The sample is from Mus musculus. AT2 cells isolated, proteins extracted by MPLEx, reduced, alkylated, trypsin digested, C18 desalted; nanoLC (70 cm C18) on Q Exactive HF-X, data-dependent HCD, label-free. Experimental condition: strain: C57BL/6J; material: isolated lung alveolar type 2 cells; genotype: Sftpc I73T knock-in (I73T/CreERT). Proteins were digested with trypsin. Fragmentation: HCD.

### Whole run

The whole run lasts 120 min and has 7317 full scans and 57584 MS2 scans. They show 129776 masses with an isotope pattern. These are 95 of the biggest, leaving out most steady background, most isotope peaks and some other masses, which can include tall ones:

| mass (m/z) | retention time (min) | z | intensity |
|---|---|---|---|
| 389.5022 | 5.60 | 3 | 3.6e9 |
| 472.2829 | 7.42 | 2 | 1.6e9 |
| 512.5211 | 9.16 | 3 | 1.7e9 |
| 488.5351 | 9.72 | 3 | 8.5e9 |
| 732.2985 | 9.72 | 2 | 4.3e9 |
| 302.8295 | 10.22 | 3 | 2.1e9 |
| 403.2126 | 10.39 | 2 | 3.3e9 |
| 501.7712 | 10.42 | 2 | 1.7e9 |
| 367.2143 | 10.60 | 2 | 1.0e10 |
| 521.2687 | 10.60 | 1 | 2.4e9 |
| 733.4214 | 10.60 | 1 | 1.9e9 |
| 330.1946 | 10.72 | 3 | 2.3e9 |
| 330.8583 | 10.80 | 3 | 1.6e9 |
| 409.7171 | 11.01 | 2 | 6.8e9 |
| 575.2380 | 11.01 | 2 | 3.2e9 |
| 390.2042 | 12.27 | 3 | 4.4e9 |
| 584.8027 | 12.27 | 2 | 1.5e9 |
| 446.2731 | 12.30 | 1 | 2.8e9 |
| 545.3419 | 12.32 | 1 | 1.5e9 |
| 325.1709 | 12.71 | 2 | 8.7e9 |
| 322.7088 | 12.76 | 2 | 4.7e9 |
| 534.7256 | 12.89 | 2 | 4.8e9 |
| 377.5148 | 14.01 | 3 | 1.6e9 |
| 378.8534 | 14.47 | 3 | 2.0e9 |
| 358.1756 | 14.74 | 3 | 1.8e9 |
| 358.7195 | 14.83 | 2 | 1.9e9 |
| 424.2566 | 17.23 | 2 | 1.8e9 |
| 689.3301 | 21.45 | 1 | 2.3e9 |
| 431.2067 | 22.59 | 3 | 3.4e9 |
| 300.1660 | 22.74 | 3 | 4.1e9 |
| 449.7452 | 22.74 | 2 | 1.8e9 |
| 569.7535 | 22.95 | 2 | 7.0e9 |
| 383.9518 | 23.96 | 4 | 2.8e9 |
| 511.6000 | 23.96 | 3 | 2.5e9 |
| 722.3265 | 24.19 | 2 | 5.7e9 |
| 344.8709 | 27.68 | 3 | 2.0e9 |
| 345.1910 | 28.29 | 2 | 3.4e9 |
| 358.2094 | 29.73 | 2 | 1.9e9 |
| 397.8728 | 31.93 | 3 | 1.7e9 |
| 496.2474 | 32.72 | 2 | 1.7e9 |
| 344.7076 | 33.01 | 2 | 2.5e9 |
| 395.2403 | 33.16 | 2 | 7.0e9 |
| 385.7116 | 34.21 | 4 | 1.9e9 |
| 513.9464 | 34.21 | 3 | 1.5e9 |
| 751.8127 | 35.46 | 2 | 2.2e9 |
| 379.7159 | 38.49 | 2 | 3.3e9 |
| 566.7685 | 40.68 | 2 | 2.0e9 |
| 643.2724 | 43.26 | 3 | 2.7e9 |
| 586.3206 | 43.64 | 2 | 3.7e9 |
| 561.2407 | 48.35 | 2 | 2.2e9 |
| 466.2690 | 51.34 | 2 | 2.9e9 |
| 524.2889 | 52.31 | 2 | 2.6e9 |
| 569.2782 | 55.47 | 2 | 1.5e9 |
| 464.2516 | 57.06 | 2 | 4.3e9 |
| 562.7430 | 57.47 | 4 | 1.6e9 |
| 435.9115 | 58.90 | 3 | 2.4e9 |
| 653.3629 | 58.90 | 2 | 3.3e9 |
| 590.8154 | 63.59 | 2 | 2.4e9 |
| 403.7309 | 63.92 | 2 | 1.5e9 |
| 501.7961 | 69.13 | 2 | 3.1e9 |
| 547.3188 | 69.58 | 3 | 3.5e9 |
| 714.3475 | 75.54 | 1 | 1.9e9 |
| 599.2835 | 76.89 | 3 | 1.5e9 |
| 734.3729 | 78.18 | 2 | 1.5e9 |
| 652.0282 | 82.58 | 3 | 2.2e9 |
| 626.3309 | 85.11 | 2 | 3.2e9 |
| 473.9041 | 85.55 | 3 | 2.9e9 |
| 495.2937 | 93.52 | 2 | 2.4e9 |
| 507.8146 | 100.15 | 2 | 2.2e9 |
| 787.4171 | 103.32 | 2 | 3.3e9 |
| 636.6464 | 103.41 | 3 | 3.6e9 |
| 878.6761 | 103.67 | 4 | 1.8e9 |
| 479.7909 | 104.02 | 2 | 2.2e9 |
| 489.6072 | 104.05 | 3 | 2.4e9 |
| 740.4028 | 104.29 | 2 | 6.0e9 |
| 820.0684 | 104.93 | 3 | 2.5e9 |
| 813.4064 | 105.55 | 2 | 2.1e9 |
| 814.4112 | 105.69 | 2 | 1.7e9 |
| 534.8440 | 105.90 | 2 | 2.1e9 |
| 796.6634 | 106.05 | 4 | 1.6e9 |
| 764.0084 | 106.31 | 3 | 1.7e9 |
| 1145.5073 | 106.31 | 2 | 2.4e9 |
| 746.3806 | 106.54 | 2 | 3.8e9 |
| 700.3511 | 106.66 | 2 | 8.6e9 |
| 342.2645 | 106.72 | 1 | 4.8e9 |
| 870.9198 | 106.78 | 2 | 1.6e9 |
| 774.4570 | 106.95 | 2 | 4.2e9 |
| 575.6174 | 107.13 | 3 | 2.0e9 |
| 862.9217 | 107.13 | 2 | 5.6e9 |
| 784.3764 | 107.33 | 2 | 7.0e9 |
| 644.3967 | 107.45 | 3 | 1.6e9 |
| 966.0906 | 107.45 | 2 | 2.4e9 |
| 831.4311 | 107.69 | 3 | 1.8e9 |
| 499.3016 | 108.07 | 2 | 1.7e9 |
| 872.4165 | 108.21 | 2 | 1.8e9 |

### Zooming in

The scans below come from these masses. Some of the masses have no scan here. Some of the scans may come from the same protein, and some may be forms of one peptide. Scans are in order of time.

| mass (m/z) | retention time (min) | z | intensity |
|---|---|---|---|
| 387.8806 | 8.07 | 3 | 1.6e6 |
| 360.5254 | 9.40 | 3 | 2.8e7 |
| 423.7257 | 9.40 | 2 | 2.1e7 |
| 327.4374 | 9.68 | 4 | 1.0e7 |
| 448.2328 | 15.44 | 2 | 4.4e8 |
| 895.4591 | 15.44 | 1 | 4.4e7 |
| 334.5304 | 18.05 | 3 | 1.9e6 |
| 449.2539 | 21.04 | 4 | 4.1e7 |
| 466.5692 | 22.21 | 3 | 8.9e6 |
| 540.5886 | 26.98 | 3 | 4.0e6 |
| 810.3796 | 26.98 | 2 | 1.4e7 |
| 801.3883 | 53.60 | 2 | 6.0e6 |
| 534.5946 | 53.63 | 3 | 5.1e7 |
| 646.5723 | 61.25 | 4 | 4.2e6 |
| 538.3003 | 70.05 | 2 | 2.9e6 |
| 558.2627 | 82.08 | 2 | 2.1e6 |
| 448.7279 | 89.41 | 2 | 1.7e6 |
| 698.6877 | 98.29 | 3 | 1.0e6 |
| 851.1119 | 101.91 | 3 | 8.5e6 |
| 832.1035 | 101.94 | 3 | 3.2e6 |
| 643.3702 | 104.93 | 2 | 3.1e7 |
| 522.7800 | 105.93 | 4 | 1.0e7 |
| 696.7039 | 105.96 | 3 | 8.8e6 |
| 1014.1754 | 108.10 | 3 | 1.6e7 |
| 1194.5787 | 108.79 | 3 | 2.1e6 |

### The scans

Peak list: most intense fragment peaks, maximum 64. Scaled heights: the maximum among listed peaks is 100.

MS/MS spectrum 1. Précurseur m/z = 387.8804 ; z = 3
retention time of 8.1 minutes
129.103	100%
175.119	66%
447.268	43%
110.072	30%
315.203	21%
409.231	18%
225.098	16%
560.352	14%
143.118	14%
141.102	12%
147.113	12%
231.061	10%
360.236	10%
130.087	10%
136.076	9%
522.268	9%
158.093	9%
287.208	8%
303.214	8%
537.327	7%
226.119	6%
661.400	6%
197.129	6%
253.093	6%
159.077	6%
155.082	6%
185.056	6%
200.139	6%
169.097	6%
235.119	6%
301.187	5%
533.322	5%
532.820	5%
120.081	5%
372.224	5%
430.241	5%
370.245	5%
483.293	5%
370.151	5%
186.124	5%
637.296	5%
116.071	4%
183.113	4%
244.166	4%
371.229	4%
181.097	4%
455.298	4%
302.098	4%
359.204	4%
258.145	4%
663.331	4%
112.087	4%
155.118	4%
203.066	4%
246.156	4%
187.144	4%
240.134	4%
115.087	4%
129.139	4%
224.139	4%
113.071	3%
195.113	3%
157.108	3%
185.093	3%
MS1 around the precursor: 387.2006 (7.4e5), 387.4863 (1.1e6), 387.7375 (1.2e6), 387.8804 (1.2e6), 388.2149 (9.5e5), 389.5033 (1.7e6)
Labelled peaks: [(175.119, "y1"), (303.214, "y2"), (360.236, "y3"), (447.268, "y4"), (224.139, "y4^2"), (560.352, "y5"), (661.400, "y6"), (200.139, "b2"), (157.108, "y1-H2O"), (158.093, "y1-NH3"), (430.241, "y4-NH3"), (183.113, "b2-NH3"), (240.134, "LSG-H2O internal"), (258.145, "LSG internal"), (302.098, "DDA internal"), (112.087, "imm R-NH3")]
Possible sequences: {"AKDDATLSGKR": 0.98}

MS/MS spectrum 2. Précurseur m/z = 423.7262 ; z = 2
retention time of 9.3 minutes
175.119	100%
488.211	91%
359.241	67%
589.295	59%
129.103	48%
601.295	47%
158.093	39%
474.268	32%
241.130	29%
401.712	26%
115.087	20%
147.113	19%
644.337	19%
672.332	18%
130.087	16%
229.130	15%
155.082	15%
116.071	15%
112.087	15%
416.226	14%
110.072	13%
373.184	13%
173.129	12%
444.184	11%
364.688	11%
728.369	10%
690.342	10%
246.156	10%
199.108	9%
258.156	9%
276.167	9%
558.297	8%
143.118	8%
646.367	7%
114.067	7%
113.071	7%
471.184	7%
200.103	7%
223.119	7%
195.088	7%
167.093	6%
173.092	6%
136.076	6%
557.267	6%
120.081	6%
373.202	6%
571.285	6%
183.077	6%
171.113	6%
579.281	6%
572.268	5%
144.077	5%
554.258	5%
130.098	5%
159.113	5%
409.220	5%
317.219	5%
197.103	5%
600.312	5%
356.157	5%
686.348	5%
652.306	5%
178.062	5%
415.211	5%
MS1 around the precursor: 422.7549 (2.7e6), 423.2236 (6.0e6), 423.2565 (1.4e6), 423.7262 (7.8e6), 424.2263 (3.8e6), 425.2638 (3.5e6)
Labelled peaks: [(175.119, "y1"), (246.156, "y2"), (359.241, "y3"), (474.268, "y4"), (589.295, "y5"), (373.202, "y6^2"), (258.156, "b2"), (373.184, "b3"), (488.211, "b4"), (601.295, "b5"), (672.332, "b6"), (158.093, "y1-NH3"), (229.130, "y2-NH3"), (571.285, "y5-H2O"), (572.268, "y5-NH3"), (728.369, "y6-NH3"), (364.688, "y6-NH3^2"), (241.130, "b2-NH3"), (356.157, "b3-NH3"), (471.184, "b4-NH3"), (644.337, "a6"), (415.211, "precursor-NH3^2"), (112.087, "imm R-NH3")]
Possible sequences: {"TRDDLAR": 0.99}

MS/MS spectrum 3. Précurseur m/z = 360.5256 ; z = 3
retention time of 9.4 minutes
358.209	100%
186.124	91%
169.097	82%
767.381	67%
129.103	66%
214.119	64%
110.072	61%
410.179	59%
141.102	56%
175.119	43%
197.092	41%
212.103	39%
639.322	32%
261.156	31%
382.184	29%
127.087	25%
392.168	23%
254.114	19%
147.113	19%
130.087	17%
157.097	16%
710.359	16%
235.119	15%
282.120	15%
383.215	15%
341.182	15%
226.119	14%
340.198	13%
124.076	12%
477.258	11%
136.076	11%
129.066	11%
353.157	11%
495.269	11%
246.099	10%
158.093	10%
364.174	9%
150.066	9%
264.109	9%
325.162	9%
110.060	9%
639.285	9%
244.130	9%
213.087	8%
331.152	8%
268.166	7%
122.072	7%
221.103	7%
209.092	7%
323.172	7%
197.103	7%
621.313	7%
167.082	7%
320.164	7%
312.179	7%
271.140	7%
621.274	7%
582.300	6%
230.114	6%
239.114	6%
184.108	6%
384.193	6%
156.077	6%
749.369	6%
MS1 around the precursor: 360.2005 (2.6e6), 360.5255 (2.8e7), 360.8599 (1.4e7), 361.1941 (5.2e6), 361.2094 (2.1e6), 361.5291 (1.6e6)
Labelled peaks: [(147.113, "y1"), (261.156, "y2"), (358.209, "y3"), (495.269, "y4"), (582.300, "y5"), (639.322, "y6"), (320.164, "y6^2"), (710.359, "y7"), (767.381, "y8"), (384.193, "y8^2"), (214.119, "b2"), (129.103, "y1-H2O"), (130.087, "y1-NH3"), (244.130, "y2-NH3"), (340.198, "y3-H2O"), (341.182, "y3-NH3"), (477.258, "y4-H2O"), (621.313, "y6-H2O"), (749.369, "y8-H2O"), (197.092, "b2-NH3"), (186.124, "a2"), (129.066, "GA internal"), (157.097, "VG internal"), (184.108, "PN-CO internal"), (212.103, "PN internal"), (235.119, "HP internal"), (264.109, "GSH-H2O internal"), (271.140, "NVG internal"), (282.120, "GSH internal"), (353.157, "AGSH internal"), (110.072, "imm H")]
Possible sequences: {"VNVGAGSHPNK": 0.99}

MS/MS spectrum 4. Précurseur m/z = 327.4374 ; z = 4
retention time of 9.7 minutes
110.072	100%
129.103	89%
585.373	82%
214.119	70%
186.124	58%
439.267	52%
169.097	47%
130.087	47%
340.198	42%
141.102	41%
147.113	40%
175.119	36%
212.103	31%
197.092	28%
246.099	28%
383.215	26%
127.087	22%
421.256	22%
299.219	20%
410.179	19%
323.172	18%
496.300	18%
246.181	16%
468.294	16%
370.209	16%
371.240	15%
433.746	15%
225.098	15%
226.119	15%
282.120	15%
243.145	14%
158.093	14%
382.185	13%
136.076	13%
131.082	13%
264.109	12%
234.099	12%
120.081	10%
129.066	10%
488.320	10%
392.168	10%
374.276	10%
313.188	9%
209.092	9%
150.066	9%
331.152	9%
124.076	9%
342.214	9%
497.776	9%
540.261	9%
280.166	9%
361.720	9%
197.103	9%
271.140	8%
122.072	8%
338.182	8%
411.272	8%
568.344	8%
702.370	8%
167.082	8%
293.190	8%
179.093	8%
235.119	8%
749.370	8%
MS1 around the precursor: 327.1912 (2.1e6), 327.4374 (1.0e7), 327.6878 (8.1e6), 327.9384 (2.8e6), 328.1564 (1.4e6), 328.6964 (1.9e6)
Relative to scan 3, the neutral mass is about 227.17 Da heavier. Recurring here: scan 3's b2 and y1. Moved by the same mass, divided by the ion's charge: scan 3's y2 to 488.320 (y4 here), y3 to 585.373 (y5 here), y6^2 to 433.746 (y8^2 here), y8^2 to 497.776 (y10^2 here).
Labelled peaks: [(147.113, "y1"), (246.181, "y2"), (374.276, "y3"), (488.320, "y4"), (585.373, "y5"), (293.190, "y5^2"), (361.720, "y6^2"), (433.746, "y8^2"), (497.776, "y10^2"), (214.119, "b2"), (313.188, "b3"), (370.209, "b4"), (129.103, "y1-H2O"), (130.087, "y1-NH3"), (568.344, "y5-NH3"), (197.092, "b2-NH3"), (186.124, "a2"), (342.214, "a4"), (264.109, "GSH-H2O internal"), (271.140, "NVG internal"), (282.120, "GSH internal"), (340.198, "PNK internal"), (439.267, "PNKV internal"), (110.072, "imm H")]
Possible sequences: {"VNVGAGSHPNKVK": 0.99}

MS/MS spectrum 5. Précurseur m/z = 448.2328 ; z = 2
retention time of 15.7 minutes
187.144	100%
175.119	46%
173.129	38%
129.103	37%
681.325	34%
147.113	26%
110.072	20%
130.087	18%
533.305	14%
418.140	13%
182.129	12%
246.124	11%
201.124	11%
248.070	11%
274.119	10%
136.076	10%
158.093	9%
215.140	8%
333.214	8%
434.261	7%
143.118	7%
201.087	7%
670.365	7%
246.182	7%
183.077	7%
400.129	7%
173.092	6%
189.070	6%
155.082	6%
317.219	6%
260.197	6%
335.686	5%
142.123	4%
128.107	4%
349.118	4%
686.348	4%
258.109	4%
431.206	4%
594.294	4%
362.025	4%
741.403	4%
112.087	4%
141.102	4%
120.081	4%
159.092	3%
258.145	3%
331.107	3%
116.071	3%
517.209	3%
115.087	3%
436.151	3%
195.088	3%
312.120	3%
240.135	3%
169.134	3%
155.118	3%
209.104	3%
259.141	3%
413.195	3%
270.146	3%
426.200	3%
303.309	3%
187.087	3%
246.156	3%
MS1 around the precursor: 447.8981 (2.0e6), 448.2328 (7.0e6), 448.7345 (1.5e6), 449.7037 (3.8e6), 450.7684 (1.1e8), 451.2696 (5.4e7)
Labelled peaks: [(147.113, "y1"), (246.182, "y2"), (333.214, "y3"), (434.261, "y4"), (594.294, "y5"), (681.325, "y6"), (215.140, "b2"), (129.103, "y1-H2O"), (130.087, "y1-NH3"), (187.144, "a2"), (331.107, "SC[Carbamidomethyl]T-H2O internal"), (349.118, "SC[Carbamidomethyl]T internal"), (436.151, "SC[Carbamidomethyl]TS internal")]
Possible sequences: {"TLSC[Carbamidomethyl]TSVK": 0.99}

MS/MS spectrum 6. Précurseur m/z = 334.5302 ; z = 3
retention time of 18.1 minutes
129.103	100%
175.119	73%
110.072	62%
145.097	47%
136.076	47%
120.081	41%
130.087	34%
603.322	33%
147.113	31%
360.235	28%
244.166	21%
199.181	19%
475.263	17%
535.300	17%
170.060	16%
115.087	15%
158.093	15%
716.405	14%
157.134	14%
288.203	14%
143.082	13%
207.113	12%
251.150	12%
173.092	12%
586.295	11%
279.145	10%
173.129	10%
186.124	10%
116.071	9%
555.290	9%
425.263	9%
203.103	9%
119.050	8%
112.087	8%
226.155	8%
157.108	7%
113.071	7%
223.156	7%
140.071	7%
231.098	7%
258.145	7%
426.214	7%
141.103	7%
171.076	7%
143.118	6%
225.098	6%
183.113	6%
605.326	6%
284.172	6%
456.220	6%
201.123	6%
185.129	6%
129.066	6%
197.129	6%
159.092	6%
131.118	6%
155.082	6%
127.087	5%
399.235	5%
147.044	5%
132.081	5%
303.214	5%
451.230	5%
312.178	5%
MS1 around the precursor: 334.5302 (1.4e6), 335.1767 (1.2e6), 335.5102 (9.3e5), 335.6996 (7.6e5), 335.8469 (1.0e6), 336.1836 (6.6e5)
Labelled peaks: [(175.119, "y1"), (303.214, "y2"), (360.235, "y3"), (475.263, "y4"), (603.322, "y5"), (716.405, "y6"), (173.092, "b2"), (157.108, "y1-H2O"), (158.093, "y1-NH3"), (586.295, "y5-NH3"), (155.082, "b2-H2O"), (145.097, "a2"), (112.087, "imm R-NH3")]
Possible sequences: {"TALLQDGKR": 0.99}

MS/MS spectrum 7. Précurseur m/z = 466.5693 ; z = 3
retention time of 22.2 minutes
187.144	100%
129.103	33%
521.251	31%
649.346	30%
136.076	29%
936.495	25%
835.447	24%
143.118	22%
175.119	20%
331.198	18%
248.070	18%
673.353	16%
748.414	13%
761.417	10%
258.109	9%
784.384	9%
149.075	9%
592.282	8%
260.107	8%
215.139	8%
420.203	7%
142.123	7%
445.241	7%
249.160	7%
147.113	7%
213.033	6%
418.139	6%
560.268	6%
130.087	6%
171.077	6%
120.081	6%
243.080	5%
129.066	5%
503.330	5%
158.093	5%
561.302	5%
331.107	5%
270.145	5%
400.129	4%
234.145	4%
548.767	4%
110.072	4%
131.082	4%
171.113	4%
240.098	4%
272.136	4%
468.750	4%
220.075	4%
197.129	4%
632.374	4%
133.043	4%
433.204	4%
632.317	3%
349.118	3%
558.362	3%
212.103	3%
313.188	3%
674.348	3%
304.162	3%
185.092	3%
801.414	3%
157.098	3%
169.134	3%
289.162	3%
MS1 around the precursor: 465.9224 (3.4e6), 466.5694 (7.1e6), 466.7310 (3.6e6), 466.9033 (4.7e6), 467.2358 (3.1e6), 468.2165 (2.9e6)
Against scan 5, the neutral mass is about 502.24 Da heavier. The peaks in common include scan 5's b2. Shifted by that mass: scan 5's y1 to 649.346 (y5 here), y2 to 748.414 (y6 here), y3 to 835.447 (y7 here), y4 to 936.495 (y8 here).
Labelled peaks: [(175.119, "y1"), (289.162, "y2"), (420.203, "y3"), (521.251, "y4"), (649.346, "y5"), (748.414, "y6"), (835.447, "y7"), (936.495, "y8"), (468.750, "y8^2"), (548.767, "y9^2"), (592.282, "y10^2"), (215.139, "b2"), (158.093, "y1-NH3"), (272.136, "y2-NH3"), (632.317, "y5-NH3"), (197.129, "b2-H2O"), (187.144, "a2"), (220.075, "SC[Carbamidomethyl]-CO internal"), (248.070, "SC[Carbamidomethyl] internal"), (331.107, "SC[Carbamidomethyl]T-H2O internal"), (349.118, "SC[Carbamidomethyl]T internal"), (133.043, "imm C(cam)")]
Possible sequences: {"TLSC[Carbamidomethyl]TSVKTMNR": 0.99}

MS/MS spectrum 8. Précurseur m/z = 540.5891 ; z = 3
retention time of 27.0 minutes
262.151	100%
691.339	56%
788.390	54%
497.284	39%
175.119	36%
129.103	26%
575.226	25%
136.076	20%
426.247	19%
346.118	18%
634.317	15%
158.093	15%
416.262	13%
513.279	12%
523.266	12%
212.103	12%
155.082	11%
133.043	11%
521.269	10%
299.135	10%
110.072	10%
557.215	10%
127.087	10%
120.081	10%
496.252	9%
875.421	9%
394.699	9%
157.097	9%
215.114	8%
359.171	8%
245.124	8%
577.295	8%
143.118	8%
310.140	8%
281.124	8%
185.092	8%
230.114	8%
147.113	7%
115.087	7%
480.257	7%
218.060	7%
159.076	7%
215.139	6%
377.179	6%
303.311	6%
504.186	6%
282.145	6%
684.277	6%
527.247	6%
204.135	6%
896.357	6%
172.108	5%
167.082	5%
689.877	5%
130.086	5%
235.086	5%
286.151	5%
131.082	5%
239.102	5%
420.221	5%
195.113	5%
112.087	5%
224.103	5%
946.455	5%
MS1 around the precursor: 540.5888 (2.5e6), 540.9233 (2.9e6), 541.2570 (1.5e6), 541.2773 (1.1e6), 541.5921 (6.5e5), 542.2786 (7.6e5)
Labelled peaks: [(175.119, "y1"), (262.151, "y2"), (377.179, "y3"), (577.295, "y5"), (634.317, "y6"), (691.339, "y7"), (788.390, "y8"), (394.699, "y8^2"), (875.421, "y9"), (946.455, "y10"), (523.266, "y11^2"), (218.060, "b2"), (346.118, "b3"), (504.186, "b5"), (575.226, "b6"), (158.093, "y1-NH3"), (245.124, "y2-NH3"), (359.171, "y3-H2O"), (557.215, "b6-H2O"), (133.043, "a1"), (127.087, "PG-CO internal"), (131.082, "SA-CO internal"), (155.082, "PG internal"), (157.097, "SP-CO internal"), (159.076, "SA internal"), (167.082, "SP-H2O internal"), (185.092, "SP internal"), (212.103, "PGG internal"), (230.114, "SAA internal"), (299.135, "SPGG internal"), (527.247, "PGGSID internal"), (112.087, "imm R-NH3")]
Possible sequences: {"C[Carbamidomethyl]GQSAAVASPGGSIDSR": 0.99}

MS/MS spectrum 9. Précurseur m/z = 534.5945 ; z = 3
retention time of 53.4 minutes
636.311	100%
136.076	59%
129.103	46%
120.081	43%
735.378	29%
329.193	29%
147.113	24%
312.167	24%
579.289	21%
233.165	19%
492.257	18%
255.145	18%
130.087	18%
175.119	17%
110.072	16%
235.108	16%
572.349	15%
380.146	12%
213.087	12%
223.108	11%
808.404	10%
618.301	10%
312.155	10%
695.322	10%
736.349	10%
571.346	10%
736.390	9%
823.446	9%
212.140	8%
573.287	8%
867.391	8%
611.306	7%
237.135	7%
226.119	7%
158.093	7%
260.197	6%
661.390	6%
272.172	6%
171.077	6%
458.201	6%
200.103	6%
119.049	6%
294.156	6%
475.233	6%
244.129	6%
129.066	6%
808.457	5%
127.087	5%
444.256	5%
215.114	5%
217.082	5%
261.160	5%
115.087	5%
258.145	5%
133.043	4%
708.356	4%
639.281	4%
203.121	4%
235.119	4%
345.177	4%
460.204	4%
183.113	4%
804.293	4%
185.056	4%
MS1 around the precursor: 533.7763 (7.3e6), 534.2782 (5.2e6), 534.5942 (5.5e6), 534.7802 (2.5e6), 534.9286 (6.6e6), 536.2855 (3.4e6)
Labelled peaks: [(175.119, "y1"), (272.172, "y2"), (329.193, "y3"), (492.257, "y4"), (579.289, "y5"), (636.311, "y6"), (735.378, "y7"), (573.287, "b5"), (736.349, "b6"), (867.391, "b7"), (158.093, "y1-NH3"), (255.145, "y2-NH3"), (312.167, "y3-NH3"), (475.233, "y4-NH3"), (618.301, "y6-H2O"), (708.356, "a6"), (217.082, "TD internal"), (244.129, "DK internal"), (345.177, "DKT internal"), (380.146, "TDY internal"), (460.204, "DKTD internal"), (136.076, "imm Y")]
Possible sequences: {"IDKTDYMVGSYGPR": 0.99}

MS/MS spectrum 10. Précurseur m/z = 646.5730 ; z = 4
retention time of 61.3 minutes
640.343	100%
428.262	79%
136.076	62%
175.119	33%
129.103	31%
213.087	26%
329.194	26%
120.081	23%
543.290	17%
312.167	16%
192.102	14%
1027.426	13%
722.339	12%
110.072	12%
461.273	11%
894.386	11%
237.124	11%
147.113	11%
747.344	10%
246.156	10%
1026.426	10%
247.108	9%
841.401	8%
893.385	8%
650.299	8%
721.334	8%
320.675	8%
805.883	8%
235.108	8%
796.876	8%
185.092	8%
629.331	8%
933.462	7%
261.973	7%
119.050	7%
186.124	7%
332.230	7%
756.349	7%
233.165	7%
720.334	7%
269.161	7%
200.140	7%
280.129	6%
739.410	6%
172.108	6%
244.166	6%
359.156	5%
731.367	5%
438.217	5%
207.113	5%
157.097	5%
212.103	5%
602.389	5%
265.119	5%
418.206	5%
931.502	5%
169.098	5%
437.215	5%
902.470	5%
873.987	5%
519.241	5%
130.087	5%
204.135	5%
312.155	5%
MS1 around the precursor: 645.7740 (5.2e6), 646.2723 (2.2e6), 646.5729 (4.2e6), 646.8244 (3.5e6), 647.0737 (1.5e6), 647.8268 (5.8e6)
Labelled peaks: [(175.119, "y1"), (329.194, "y3"), (428.262, "y4"), (543.290, "y5"), (640.343, "y6"), (320.675, "y6^2"), (739.410, "y7"), (902.470, "y8"), (756.349, "b13^2"), (805.883, "b14^2"), (841.401, "b15^2"), (312.167, "y3-NH3"), (747.344, "b13-H2O^2"), (796.876, "b14-H2O^2"), (185.092, "PD-CO internal"), (207.113, "AY-CO internal"), (213.087, "PD internal"), (235.108, "AY internal"), (237.124, "TY-CO internal"), (247.108, "TY-H2O internal"), (265.119, "TY internal"), (312.155, "VPD internal"), (110.072, "imm H"), (136.076, "imm Y")]
Possible sequences: {"KTHIQDNHDGTYTVAYVPDVPGR": 0.90}

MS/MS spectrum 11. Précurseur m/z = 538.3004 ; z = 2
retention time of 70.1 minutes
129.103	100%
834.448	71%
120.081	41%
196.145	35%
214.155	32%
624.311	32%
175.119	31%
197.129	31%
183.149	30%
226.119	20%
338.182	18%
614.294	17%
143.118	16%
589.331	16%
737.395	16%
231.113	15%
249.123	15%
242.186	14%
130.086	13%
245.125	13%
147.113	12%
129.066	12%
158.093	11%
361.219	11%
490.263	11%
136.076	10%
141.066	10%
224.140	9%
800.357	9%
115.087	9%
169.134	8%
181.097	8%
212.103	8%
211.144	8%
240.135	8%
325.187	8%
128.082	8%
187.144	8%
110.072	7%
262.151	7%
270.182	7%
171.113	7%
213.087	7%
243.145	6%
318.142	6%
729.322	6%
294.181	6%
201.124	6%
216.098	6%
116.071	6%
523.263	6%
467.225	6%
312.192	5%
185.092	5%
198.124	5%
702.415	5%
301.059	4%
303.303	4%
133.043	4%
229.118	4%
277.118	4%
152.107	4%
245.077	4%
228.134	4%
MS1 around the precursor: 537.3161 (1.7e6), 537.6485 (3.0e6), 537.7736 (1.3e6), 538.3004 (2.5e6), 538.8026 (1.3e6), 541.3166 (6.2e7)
Labelled peaks: [(175.119, "y1"), (262.151, "y2"), (523.263, "y4"), (624.311, "y5"), (737.395, "y6"), (834.448, "y7"), (158.093, "y1-NH3"), (245.125, "y2-NH3"), (224.140, "b2-H2O"), (214.155, "a2"), (294.181, "PIT-H2O internal"), (312.192, "PIT internal"), (120.081, "imm F")]
Possible sequences: {"QLPITNFSR": 0.99}

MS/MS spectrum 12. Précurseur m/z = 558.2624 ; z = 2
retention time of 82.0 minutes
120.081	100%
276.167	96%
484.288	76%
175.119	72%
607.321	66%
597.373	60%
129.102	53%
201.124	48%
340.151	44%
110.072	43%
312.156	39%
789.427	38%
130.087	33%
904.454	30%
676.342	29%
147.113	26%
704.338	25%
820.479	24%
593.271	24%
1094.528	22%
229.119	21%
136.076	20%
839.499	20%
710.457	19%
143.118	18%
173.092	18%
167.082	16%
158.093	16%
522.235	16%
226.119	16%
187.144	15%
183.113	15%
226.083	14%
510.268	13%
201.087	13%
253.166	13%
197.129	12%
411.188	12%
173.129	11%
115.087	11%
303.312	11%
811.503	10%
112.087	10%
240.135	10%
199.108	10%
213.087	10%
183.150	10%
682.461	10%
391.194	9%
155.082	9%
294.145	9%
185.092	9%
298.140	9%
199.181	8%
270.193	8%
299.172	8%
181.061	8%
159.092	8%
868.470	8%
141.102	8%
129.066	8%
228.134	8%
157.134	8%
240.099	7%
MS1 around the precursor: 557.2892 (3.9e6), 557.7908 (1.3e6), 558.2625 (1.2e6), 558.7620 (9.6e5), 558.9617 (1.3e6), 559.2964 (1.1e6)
Labelled peaks: nothing assigned
Possible sequences: unassigned
A peptide near this m/z would explain some peaks: IRVDILENQAMDTR, charge 3, m/z 558.63; its peaks: y1 175.119, b2 270.193, y2 276.167, y3 391.194, b4 484.288, y4 522.235, y5 593.271, b5 597.373, b6 710.457, b7 839.499

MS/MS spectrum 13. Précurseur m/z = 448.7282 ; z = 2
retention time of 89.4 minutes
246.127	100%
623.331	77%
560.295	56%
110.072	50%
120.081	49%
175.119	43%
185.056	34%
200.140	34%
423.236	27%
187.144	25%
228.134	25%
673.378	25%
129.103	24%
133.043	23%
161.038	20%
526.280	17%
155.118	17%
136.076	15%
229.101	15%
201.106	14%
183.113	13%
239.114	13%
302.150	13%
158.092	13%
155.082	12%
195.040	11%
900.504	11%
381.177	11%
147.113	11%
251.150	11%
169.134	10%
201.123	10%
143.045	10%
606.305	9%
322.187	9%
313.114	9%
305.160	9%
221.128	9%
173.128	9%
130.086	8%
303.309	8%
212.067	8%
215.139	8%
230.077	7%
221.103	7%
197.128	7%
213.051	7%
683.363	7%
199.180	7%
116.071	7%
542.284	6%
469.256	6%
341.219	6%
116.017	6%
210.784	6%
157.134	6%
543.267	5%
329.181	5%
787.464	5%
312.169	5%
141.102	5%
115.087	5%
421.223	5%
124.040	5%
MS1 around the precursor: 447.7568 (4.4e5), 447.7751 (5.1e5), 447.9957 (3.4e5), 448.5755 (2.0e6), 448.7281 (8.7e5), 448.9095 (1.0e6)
Labelled peaks: [(175.119, "y1"), (322.187, "y2"), (469.256, "y3"), (526.280, "y4"), (623.331, "y5"), (312.169, "y5^2"), (158.092, "y1-NH3"), (305.160, "y2-NH3"), (606.305, "y5-NH3"), (133.043, "a1"), (246.127, "a2"), (302.150, "PGF internal"), (120.081, "imm F")]
Possible sequences: {"C[Carbamidomethyl]LPGFFR": 0.99}
Probably co-isolated: DNTINLIHTFR, charge 3, m/z 448.58; its peaks: b2 230.077, y3 423.236, y4 560.295, y5 673.378, y7 900.504

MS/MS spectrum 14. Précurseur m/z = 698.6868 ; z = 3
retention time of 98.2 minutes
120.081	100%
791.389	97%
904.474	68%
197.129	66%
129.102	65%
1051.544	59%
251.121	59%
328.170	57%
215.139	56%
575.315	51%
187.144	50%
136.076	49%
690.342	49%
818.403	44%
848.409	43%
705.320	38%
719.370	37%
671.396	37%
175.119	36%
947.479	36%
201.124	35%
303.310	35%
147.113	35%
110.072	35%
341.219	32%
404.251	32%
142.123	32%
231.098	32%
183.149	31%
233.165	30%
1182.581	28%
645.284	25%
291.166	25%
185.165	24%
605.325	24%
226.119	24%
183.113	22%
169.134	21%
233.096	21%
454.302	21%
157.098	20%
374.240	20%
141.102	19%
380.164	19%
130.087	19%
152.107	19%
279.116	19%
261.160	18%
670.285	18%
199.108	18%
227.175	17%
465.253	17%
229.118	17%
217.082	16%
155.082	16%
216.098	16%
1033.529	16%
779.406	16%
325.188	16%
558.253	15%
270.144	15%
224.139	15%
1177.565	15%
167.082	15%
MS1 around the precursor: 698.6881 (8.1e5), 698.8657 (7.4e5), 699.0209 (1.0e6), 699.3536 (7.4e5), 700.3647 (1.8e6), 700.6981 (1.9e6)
Labelled peaks: [(147.113, "y1"), (291.166, "y3"), (404.251, "y4"), (605.325, "y7"), (719.370, "y8"), (848.409, "y9"), (947.479, "y10"), (1177.565, "y12"), (558.253, "b5"), (705.320, "b6"), (818.403, "b7"), (129.102, "y1-H2O"), (130.087, "y1-NH3"), (120.081, "imm F")]
Possible sequences: {"EK[Carbamidomethyl]GADFLVTEVENGGSLGSK": 0.35, "[Carbamidomethyl]-EKGADFLVTEVENGGSLGSK": 0.30}
Positional isomers that this scan does not fully resolve.

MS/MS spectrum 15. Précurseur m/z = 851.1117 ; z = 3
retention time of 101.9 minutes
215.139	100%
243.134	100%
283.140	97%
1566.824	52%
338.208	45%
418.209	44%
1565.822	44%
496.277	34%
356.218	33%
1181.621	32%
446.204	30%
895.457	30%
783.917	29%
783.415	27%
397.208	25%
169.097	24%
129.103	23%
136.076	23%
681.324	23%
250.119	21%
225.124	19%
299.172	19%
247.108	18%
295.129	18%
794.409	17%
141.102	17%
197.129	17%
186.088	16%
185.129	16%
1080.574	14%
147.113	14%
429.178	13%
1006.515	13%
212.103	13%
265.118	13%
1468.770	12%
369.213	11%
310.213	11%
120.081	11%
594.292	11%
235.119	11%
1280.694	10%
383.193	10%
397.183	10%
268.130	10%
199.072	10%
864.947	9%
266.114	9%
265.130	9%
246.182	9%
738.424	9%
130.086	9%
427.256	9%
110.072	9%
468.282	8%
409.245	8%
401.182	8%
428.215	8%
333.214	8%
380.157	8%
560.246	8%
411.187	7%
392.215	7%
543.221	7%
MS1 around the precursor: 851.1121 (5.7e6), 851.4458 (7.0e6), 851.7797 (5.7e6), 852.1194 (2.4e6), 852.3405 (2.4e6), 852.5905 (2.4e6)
Compared with scan 5, this peptide measures about 1655.86 Da heavier. Shared peaks include that scan's y1, y2, y3, y5 and y6.
Labelled peaks: [(147.113, "y1"), (246.182, "y2"), (333.214, "y3"), (594.292, "y5"), (681.324, "y6"), (794.409, "y7"), (895.457, "y8"), (1080.574, "y9"), (1181.621, "y10"), (1280.694, "y11"), (1468.770, "y13"), (1565.822, "y14"), (783.415, "y14^2"), (864.947, "y15^2"), (243.134, "b2"), (356.218, "b3"), (427.256, "b4"), (129.103, "y1-H2O"), (130.086, "y1-NH3"), (225.124, "b2-H2O"), (338.208, "b3-H2O"), (409.245, "b4-H2O"), (215.139, "a2"), (141.102, "PA-CO internal"), (169.097, "PA internal"), (185.129, "LA internal"), (186.088, "AN internal"), (212.103, "NP internal"), (283.140, "ANP internal"), (299.172, "LAN internal"), (397.183, "NPAN internal"), (446.204, "PANY internal"), (136.076, "imm Y"), (783.917, "y14^2 13C"), (1566.824, "y14 13C")]
Possible sequences: {"ELLANPANYPSTVTK[Carbamidomethyl]TLSC[Carbamidomethyl]TSVK": 0.90}

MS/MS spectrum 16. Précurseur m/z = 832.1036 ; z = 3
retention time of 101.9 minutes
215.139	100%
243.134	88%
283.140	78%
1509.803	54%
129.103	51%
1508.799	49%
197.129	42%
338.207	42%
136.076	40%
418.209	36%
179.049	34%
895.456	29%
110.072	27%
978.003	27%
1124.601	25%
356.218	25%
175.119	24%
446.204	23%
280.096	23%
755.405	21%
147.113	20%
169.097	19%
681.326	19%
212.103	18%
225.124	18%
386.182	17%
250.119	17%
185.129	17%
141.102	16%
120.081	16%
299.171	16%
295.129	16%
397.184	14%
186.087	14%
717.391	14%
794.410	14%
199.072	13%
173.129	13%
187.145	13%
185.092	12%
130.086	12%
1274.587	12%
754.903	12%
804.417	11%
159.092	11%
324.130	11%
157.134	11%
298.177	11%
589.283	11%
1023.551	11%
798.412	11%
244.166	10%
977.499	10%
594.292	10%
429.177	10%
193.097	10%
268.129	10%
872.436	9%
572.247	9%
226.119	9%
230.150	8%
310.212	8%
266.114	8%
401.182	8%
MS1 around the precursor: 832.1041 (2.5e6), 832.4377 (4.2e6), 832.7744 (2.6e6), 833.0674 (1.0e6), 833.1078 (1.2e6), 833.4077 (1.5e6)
Compared with scan 15, this peptide measures about 57.02 Da lighter. Recurring here: scan 15's b2, b3, y1, y5, y6, y7 and y8. Moved by the same mass, divided by the ion's charge: that scan's y9 to 1023.551, y10 to 1124.601, y14 to 1508.799, y14^2 to 754.903.
Labelled peaks: [(147.113, "y1"), (594.292, "y5"), (681.326, "y6"), (794.410, "y7"), (895.456, "y8"), (1023.551, "y9"), (1124.601, "y10"), (1508.799, "y14"), (754.903, "y14^2"), (977.499, "y18^2"), (243.134, "b2"), (356.218, "b3"), (129.103, "y1-H2O"), (130.086, "y1-NH3"), (225.124, "b2-H2O"), (338.207, "b3-H2O"), (215.139, "a2"), (283.140, "ANP internal"), (299.171, "LAN internal"), (397.184, "NPAN internal"), (446.204, "PANY internal"), (136.076, "imm Y"), (755.405, "y14^2 13C"), (1509.803, "y14 13C")]
Possible sequences: {"ELLANPANYPSTVTKTLSC[Carbamidomethyl]TSVK": 0.99}

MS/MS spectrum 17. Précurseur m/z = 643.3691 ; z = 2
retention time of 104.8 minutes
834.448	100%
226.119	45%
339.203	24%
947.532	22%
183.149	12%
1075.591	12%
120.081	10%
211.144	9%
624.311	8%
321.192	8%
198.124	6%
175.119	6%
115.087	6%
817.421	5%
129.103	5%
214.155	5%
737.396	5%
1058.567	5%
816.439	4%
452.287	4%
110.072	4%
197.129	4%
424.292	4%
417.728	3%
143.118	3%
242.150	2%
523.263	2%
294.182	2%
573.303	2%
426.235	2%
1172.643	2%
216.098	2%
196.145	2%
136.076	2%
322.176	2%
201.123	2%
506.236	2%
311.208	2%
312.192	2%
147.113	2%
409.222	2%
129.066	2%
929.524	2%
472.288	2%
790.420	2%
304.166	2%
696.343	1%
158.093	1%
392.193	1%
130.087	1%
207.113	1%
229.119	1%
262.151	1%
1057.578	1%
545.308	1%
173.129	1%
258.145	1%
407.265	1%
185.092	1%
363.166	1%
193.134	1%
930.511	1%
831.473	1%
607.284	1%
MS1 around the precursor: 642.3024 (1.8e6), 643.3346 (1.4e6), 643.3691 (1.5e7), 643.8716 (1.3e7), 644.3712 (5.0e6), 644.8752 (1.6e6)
Compared with scan 11, this peptide measures about 210.14 Da heavier. The peaks in common include that scan's y1, y2, y4, y5, y6 and y7.
Labelled peaks: [(175.119, "y1"), (262.151, "y2"), (409.222, "y3"), (523.263, "y4"), (624.311, "y5"), (737.396, "y6"), (834.448, "y7"), (417.728, "y7^2"), (947.532, "y8"), (1075.591, "y9"), (1172.643, "y10"), (211.144, "b2"), (339.203, "b3"), (452.287, "b4"), (158.093, "y1-NH3"), (392.193, "y3-NH3"), (506.236, "y4-NH3"), (607.284, "y5-NH3"), (816.439, "y7-H2O"), (817.421, "y7-NH3"), (929.524, "y8-H2O"), (930.511, "y8-NH3"), (1057.578, "y9-H2O"), (1058.567, "y9-NH3"), (193.134, "b2-H2O"), (321.192, "b3-H2O"), (322.176, "b3-NH3"), (183.149, "a2"), (311.208, "a3"), (424.292, "a4"), (198.124, "PQ-CO internal"), (214.155, "QL-CO internal"), (216.098, "TN internal"), (226.119, "PQ internal"), (242.150, "QL internal"), (294.182, "PIT-H2O internal"), (312.192, "PIT internal"), (363.166, "TNF internal"), (426.235, "PITN internal"), (573.303, "PITNF internal"), (120.081, "imm F")]
Possible sequences: {"LPQLPITNFSR": 0.99}

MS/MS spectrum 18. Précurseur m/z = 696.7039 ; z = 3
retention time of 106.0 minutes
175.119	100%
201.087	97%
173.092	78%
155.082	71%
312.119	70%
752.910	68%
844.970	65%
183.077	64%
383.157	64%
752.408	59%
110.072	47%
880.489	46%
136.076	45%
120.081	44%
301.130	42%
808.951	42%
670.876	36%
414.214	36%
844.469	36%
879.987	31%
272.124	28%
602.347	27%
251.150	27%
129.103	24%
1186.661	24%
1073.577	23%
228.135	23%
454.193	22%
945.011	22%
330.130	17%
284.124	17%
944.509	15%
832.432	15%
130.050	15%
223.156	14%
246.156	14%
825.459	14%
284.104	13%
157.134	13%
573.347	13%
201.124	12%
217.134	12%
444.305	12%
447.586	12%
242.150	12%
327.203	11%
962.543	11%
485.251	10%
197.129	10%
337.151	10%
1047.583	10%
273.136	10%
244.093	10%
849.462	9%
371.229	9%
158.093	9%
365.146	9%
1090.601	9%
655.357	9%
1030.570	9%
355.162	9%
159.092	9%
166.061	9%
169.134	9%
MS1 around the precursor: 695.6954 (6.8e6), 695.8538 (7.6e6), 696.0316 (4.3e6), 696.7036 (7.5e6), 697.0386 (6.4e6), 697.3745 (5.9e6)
Labelled peaks: [(175.119, "y1"), (444.305, "y3"), (573.347, "y4"), (849.462, "y6"), (962.543, "y7"), (1090.601, "y8"), (602.347, "y9^2"), (670.876, "y10^2"), (752.408, "y11^2"), (808.951, "y12^2"), (844.469, "y13^2"), (879.987, "y14^2"), (944.509, "y15^2"), (201.087, "b2"), (330.130, "b3"), (158.093, "y1-NH3"), (832.432, "y6-NH3"), (1073.577, "y8-NH3"), (1186.661, "y9-NH3"), (183.077, "b2-H2O"), (312.119, "b3-H2O"), (383.157, "b4-H2O"), (454.193, "b5-H2O"), (173.092, "a2"), (223.156, "HL-CO internal"), (242.150, "LQ internal"), (251.150, "HL internal"), (272.124, "AEA internal"), (273.136, "YH-CO internal"), (301.130, "YH internal"), (414.214, "IYH internal"), (485.251, "AIYH internal"), (110.072, "imm H"), (120.081, "imm F"), (136.076, "imm Y"), (752.910, "y11^2 13C"), (844.970, "y13^2 13C"), (880.489, "y14^2 13C"), (945.011, "y15^2 13C")]
Possible sequences: {"EAEAAIYHLQLFEELRR": 0.99}

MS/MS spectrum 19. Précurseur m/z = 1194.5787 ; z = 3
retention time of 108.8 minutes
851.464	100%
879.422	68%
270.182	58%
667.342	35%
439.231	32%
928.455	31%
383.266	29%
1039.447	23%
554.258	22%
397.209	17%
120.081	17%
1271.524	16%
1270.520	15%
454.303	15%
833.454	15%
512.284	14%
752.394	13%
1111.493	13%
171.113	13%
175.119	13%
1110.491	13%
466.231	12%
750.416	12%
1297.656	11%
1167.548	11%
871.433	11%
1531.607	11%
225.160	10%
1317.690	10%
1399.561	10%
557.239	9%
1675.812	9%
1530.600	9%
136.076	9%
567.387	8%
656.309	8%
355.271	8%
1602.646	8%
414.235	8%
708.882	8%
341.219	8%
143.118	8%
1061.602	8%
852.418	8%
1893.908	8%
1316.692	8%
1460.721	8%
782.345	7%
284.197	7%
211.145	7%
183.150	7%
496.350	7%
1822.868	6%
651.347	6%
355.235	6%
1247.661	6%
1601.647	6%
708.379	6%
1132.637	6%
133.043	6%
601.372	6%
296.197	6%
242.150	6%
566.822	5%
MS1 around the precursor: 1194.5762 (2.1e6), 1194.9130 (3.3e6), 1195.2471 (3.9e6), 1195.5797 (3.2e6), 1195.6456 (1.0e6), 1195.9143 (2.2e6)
Labelled peaks: [(175.119, "y1"), (439.231, "y3"), (554.258, "y4"), (667.342, "y5"), (879.422, "y7"), (1039.447, "y8"), (1110.491, "y9"), (1270.520, "y10"), (1399.561, "y11"), (1530.600, "y12"), (1601.647, "y13"), (752.394, "b8"), (851.464, "b9"), (1061.602, "b11"), (1132.637, "b12"), (1247.661, "b13"), (833.454, "b9-H2O"), (171.113, "a2"), (183.150, "PL-CO internal"), (211.145, "PL internal"), (397.209, "PLAD internal"), (557.239, "PLADC[Carbamidomethyl] internal"), (656.309, "PLADC[Carbamidomethyl]V internal"), (120.081, "imm F"), (133.043, "imm C(cam)"), (136.076, "imm Y"), (1111.493, "y9 13C"), (1271.524, "y10 13C"), (1531.607, "y12 13C"), (1602.646, "y13 13C")]
Possible sequences: {"TPPLGSAQVPLADC[Carbamidomethyl]VLTFLAMEC[Carbamidomethyl]AC[Carbamidomethyl]PDIDTYR": 0.90}

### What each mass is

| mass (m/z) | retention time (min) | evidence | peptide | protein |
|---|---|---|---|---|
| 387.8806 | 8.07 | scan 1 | AKDDATLSGKR | Pdap1 |
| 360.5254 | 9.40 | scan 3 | VNVGAGSHPNK | Flna |
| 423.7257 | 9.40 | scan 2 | TRDDLAR | Gsta3 |
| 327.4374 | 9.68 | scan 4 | VNVGAGSHPNKVK | Flna |
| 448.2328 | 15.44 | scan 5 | TLSC[Carbamidomethyl]TSVK | Retnla |
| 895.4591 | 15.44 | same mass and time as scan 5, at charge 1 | TLSC[Carbamidomethyl]TSVK | Retnla |
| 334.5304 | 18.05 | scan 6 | TALLQDGKR | Dpcd |
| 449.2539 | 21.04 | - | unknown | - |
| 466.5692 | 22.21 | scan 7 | TLSC[Carbamidomethyl]TSVKTMNR | Retnla |
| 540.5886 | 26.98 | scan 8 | C[Carbamidomethyl]GQSAAVASPGGSIDSR | Flna |
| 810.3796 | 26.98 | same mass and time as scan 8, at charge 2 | C[Carbamidomethyl]GQSAAVASPGGSIDSR | Flna |
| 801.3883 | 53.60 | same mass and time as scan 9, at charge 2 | IDKTDYMVGSYGPR | Arhgdia |
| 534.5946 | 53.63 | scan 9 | IDKTDYMVGSYGPR | Arhgdia |
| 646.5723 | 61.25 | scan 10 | KTHIQDNHDGTYTVAYVPDVPGR | Flna |
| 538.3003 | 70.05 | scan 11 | QLPITNFSR | Flna |
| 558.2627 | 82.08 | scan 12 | unknown | - |
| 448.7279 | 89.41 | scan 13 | C[Carbamidomethyl]LPGFFR | Lama5 |
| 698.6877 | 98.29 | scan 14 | EK[Carbamidomethyl]GADFLVTEVENGGSLGSK (only a guess) | Pkm, if the peptide is right |
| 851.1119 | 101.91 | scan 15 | ELLANPANYPSTVTK[Carbamidomethyl]TLSC[Carbamidomethyl]TSVK | Retnla |
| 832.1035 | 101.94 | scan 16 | ELLANPANYPSTVTKTLSC[Carbamidomethyl]TSVK | Retnla |
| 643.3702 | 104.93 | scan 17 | LPQLPITNFSR | Flna |
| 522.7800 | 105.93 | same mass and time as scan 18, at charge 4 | EAEAAIYHLQLFEELRR | Pkm |
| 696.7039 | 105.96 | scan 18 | EAEAAIYHLQLFEELRR | Pkm |
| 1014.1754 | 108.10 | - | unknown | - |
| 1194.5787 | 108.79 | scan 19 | TPPLGSAQVPLADC[Carbamidomethyl]VLTFLAMEC[Carbamidomethyl]AC[Carbamidomethyl]PDIDTYR | Inmt |

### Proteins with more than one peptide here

- Scans 3, 4, 8, 10, 11 and 17: 6 peptides of Filamin-A (Flna, Q8BTM8). These scans cover residues 8-24, 180-190, 761-773 and 1593-1615 of its 2647 residues.
- Scans 5, 7, 15 and 16: 3 peptides of Resistin-like alpha (Retnla, Q9EP95). These scans cover residues 37-63 of its 111 residues.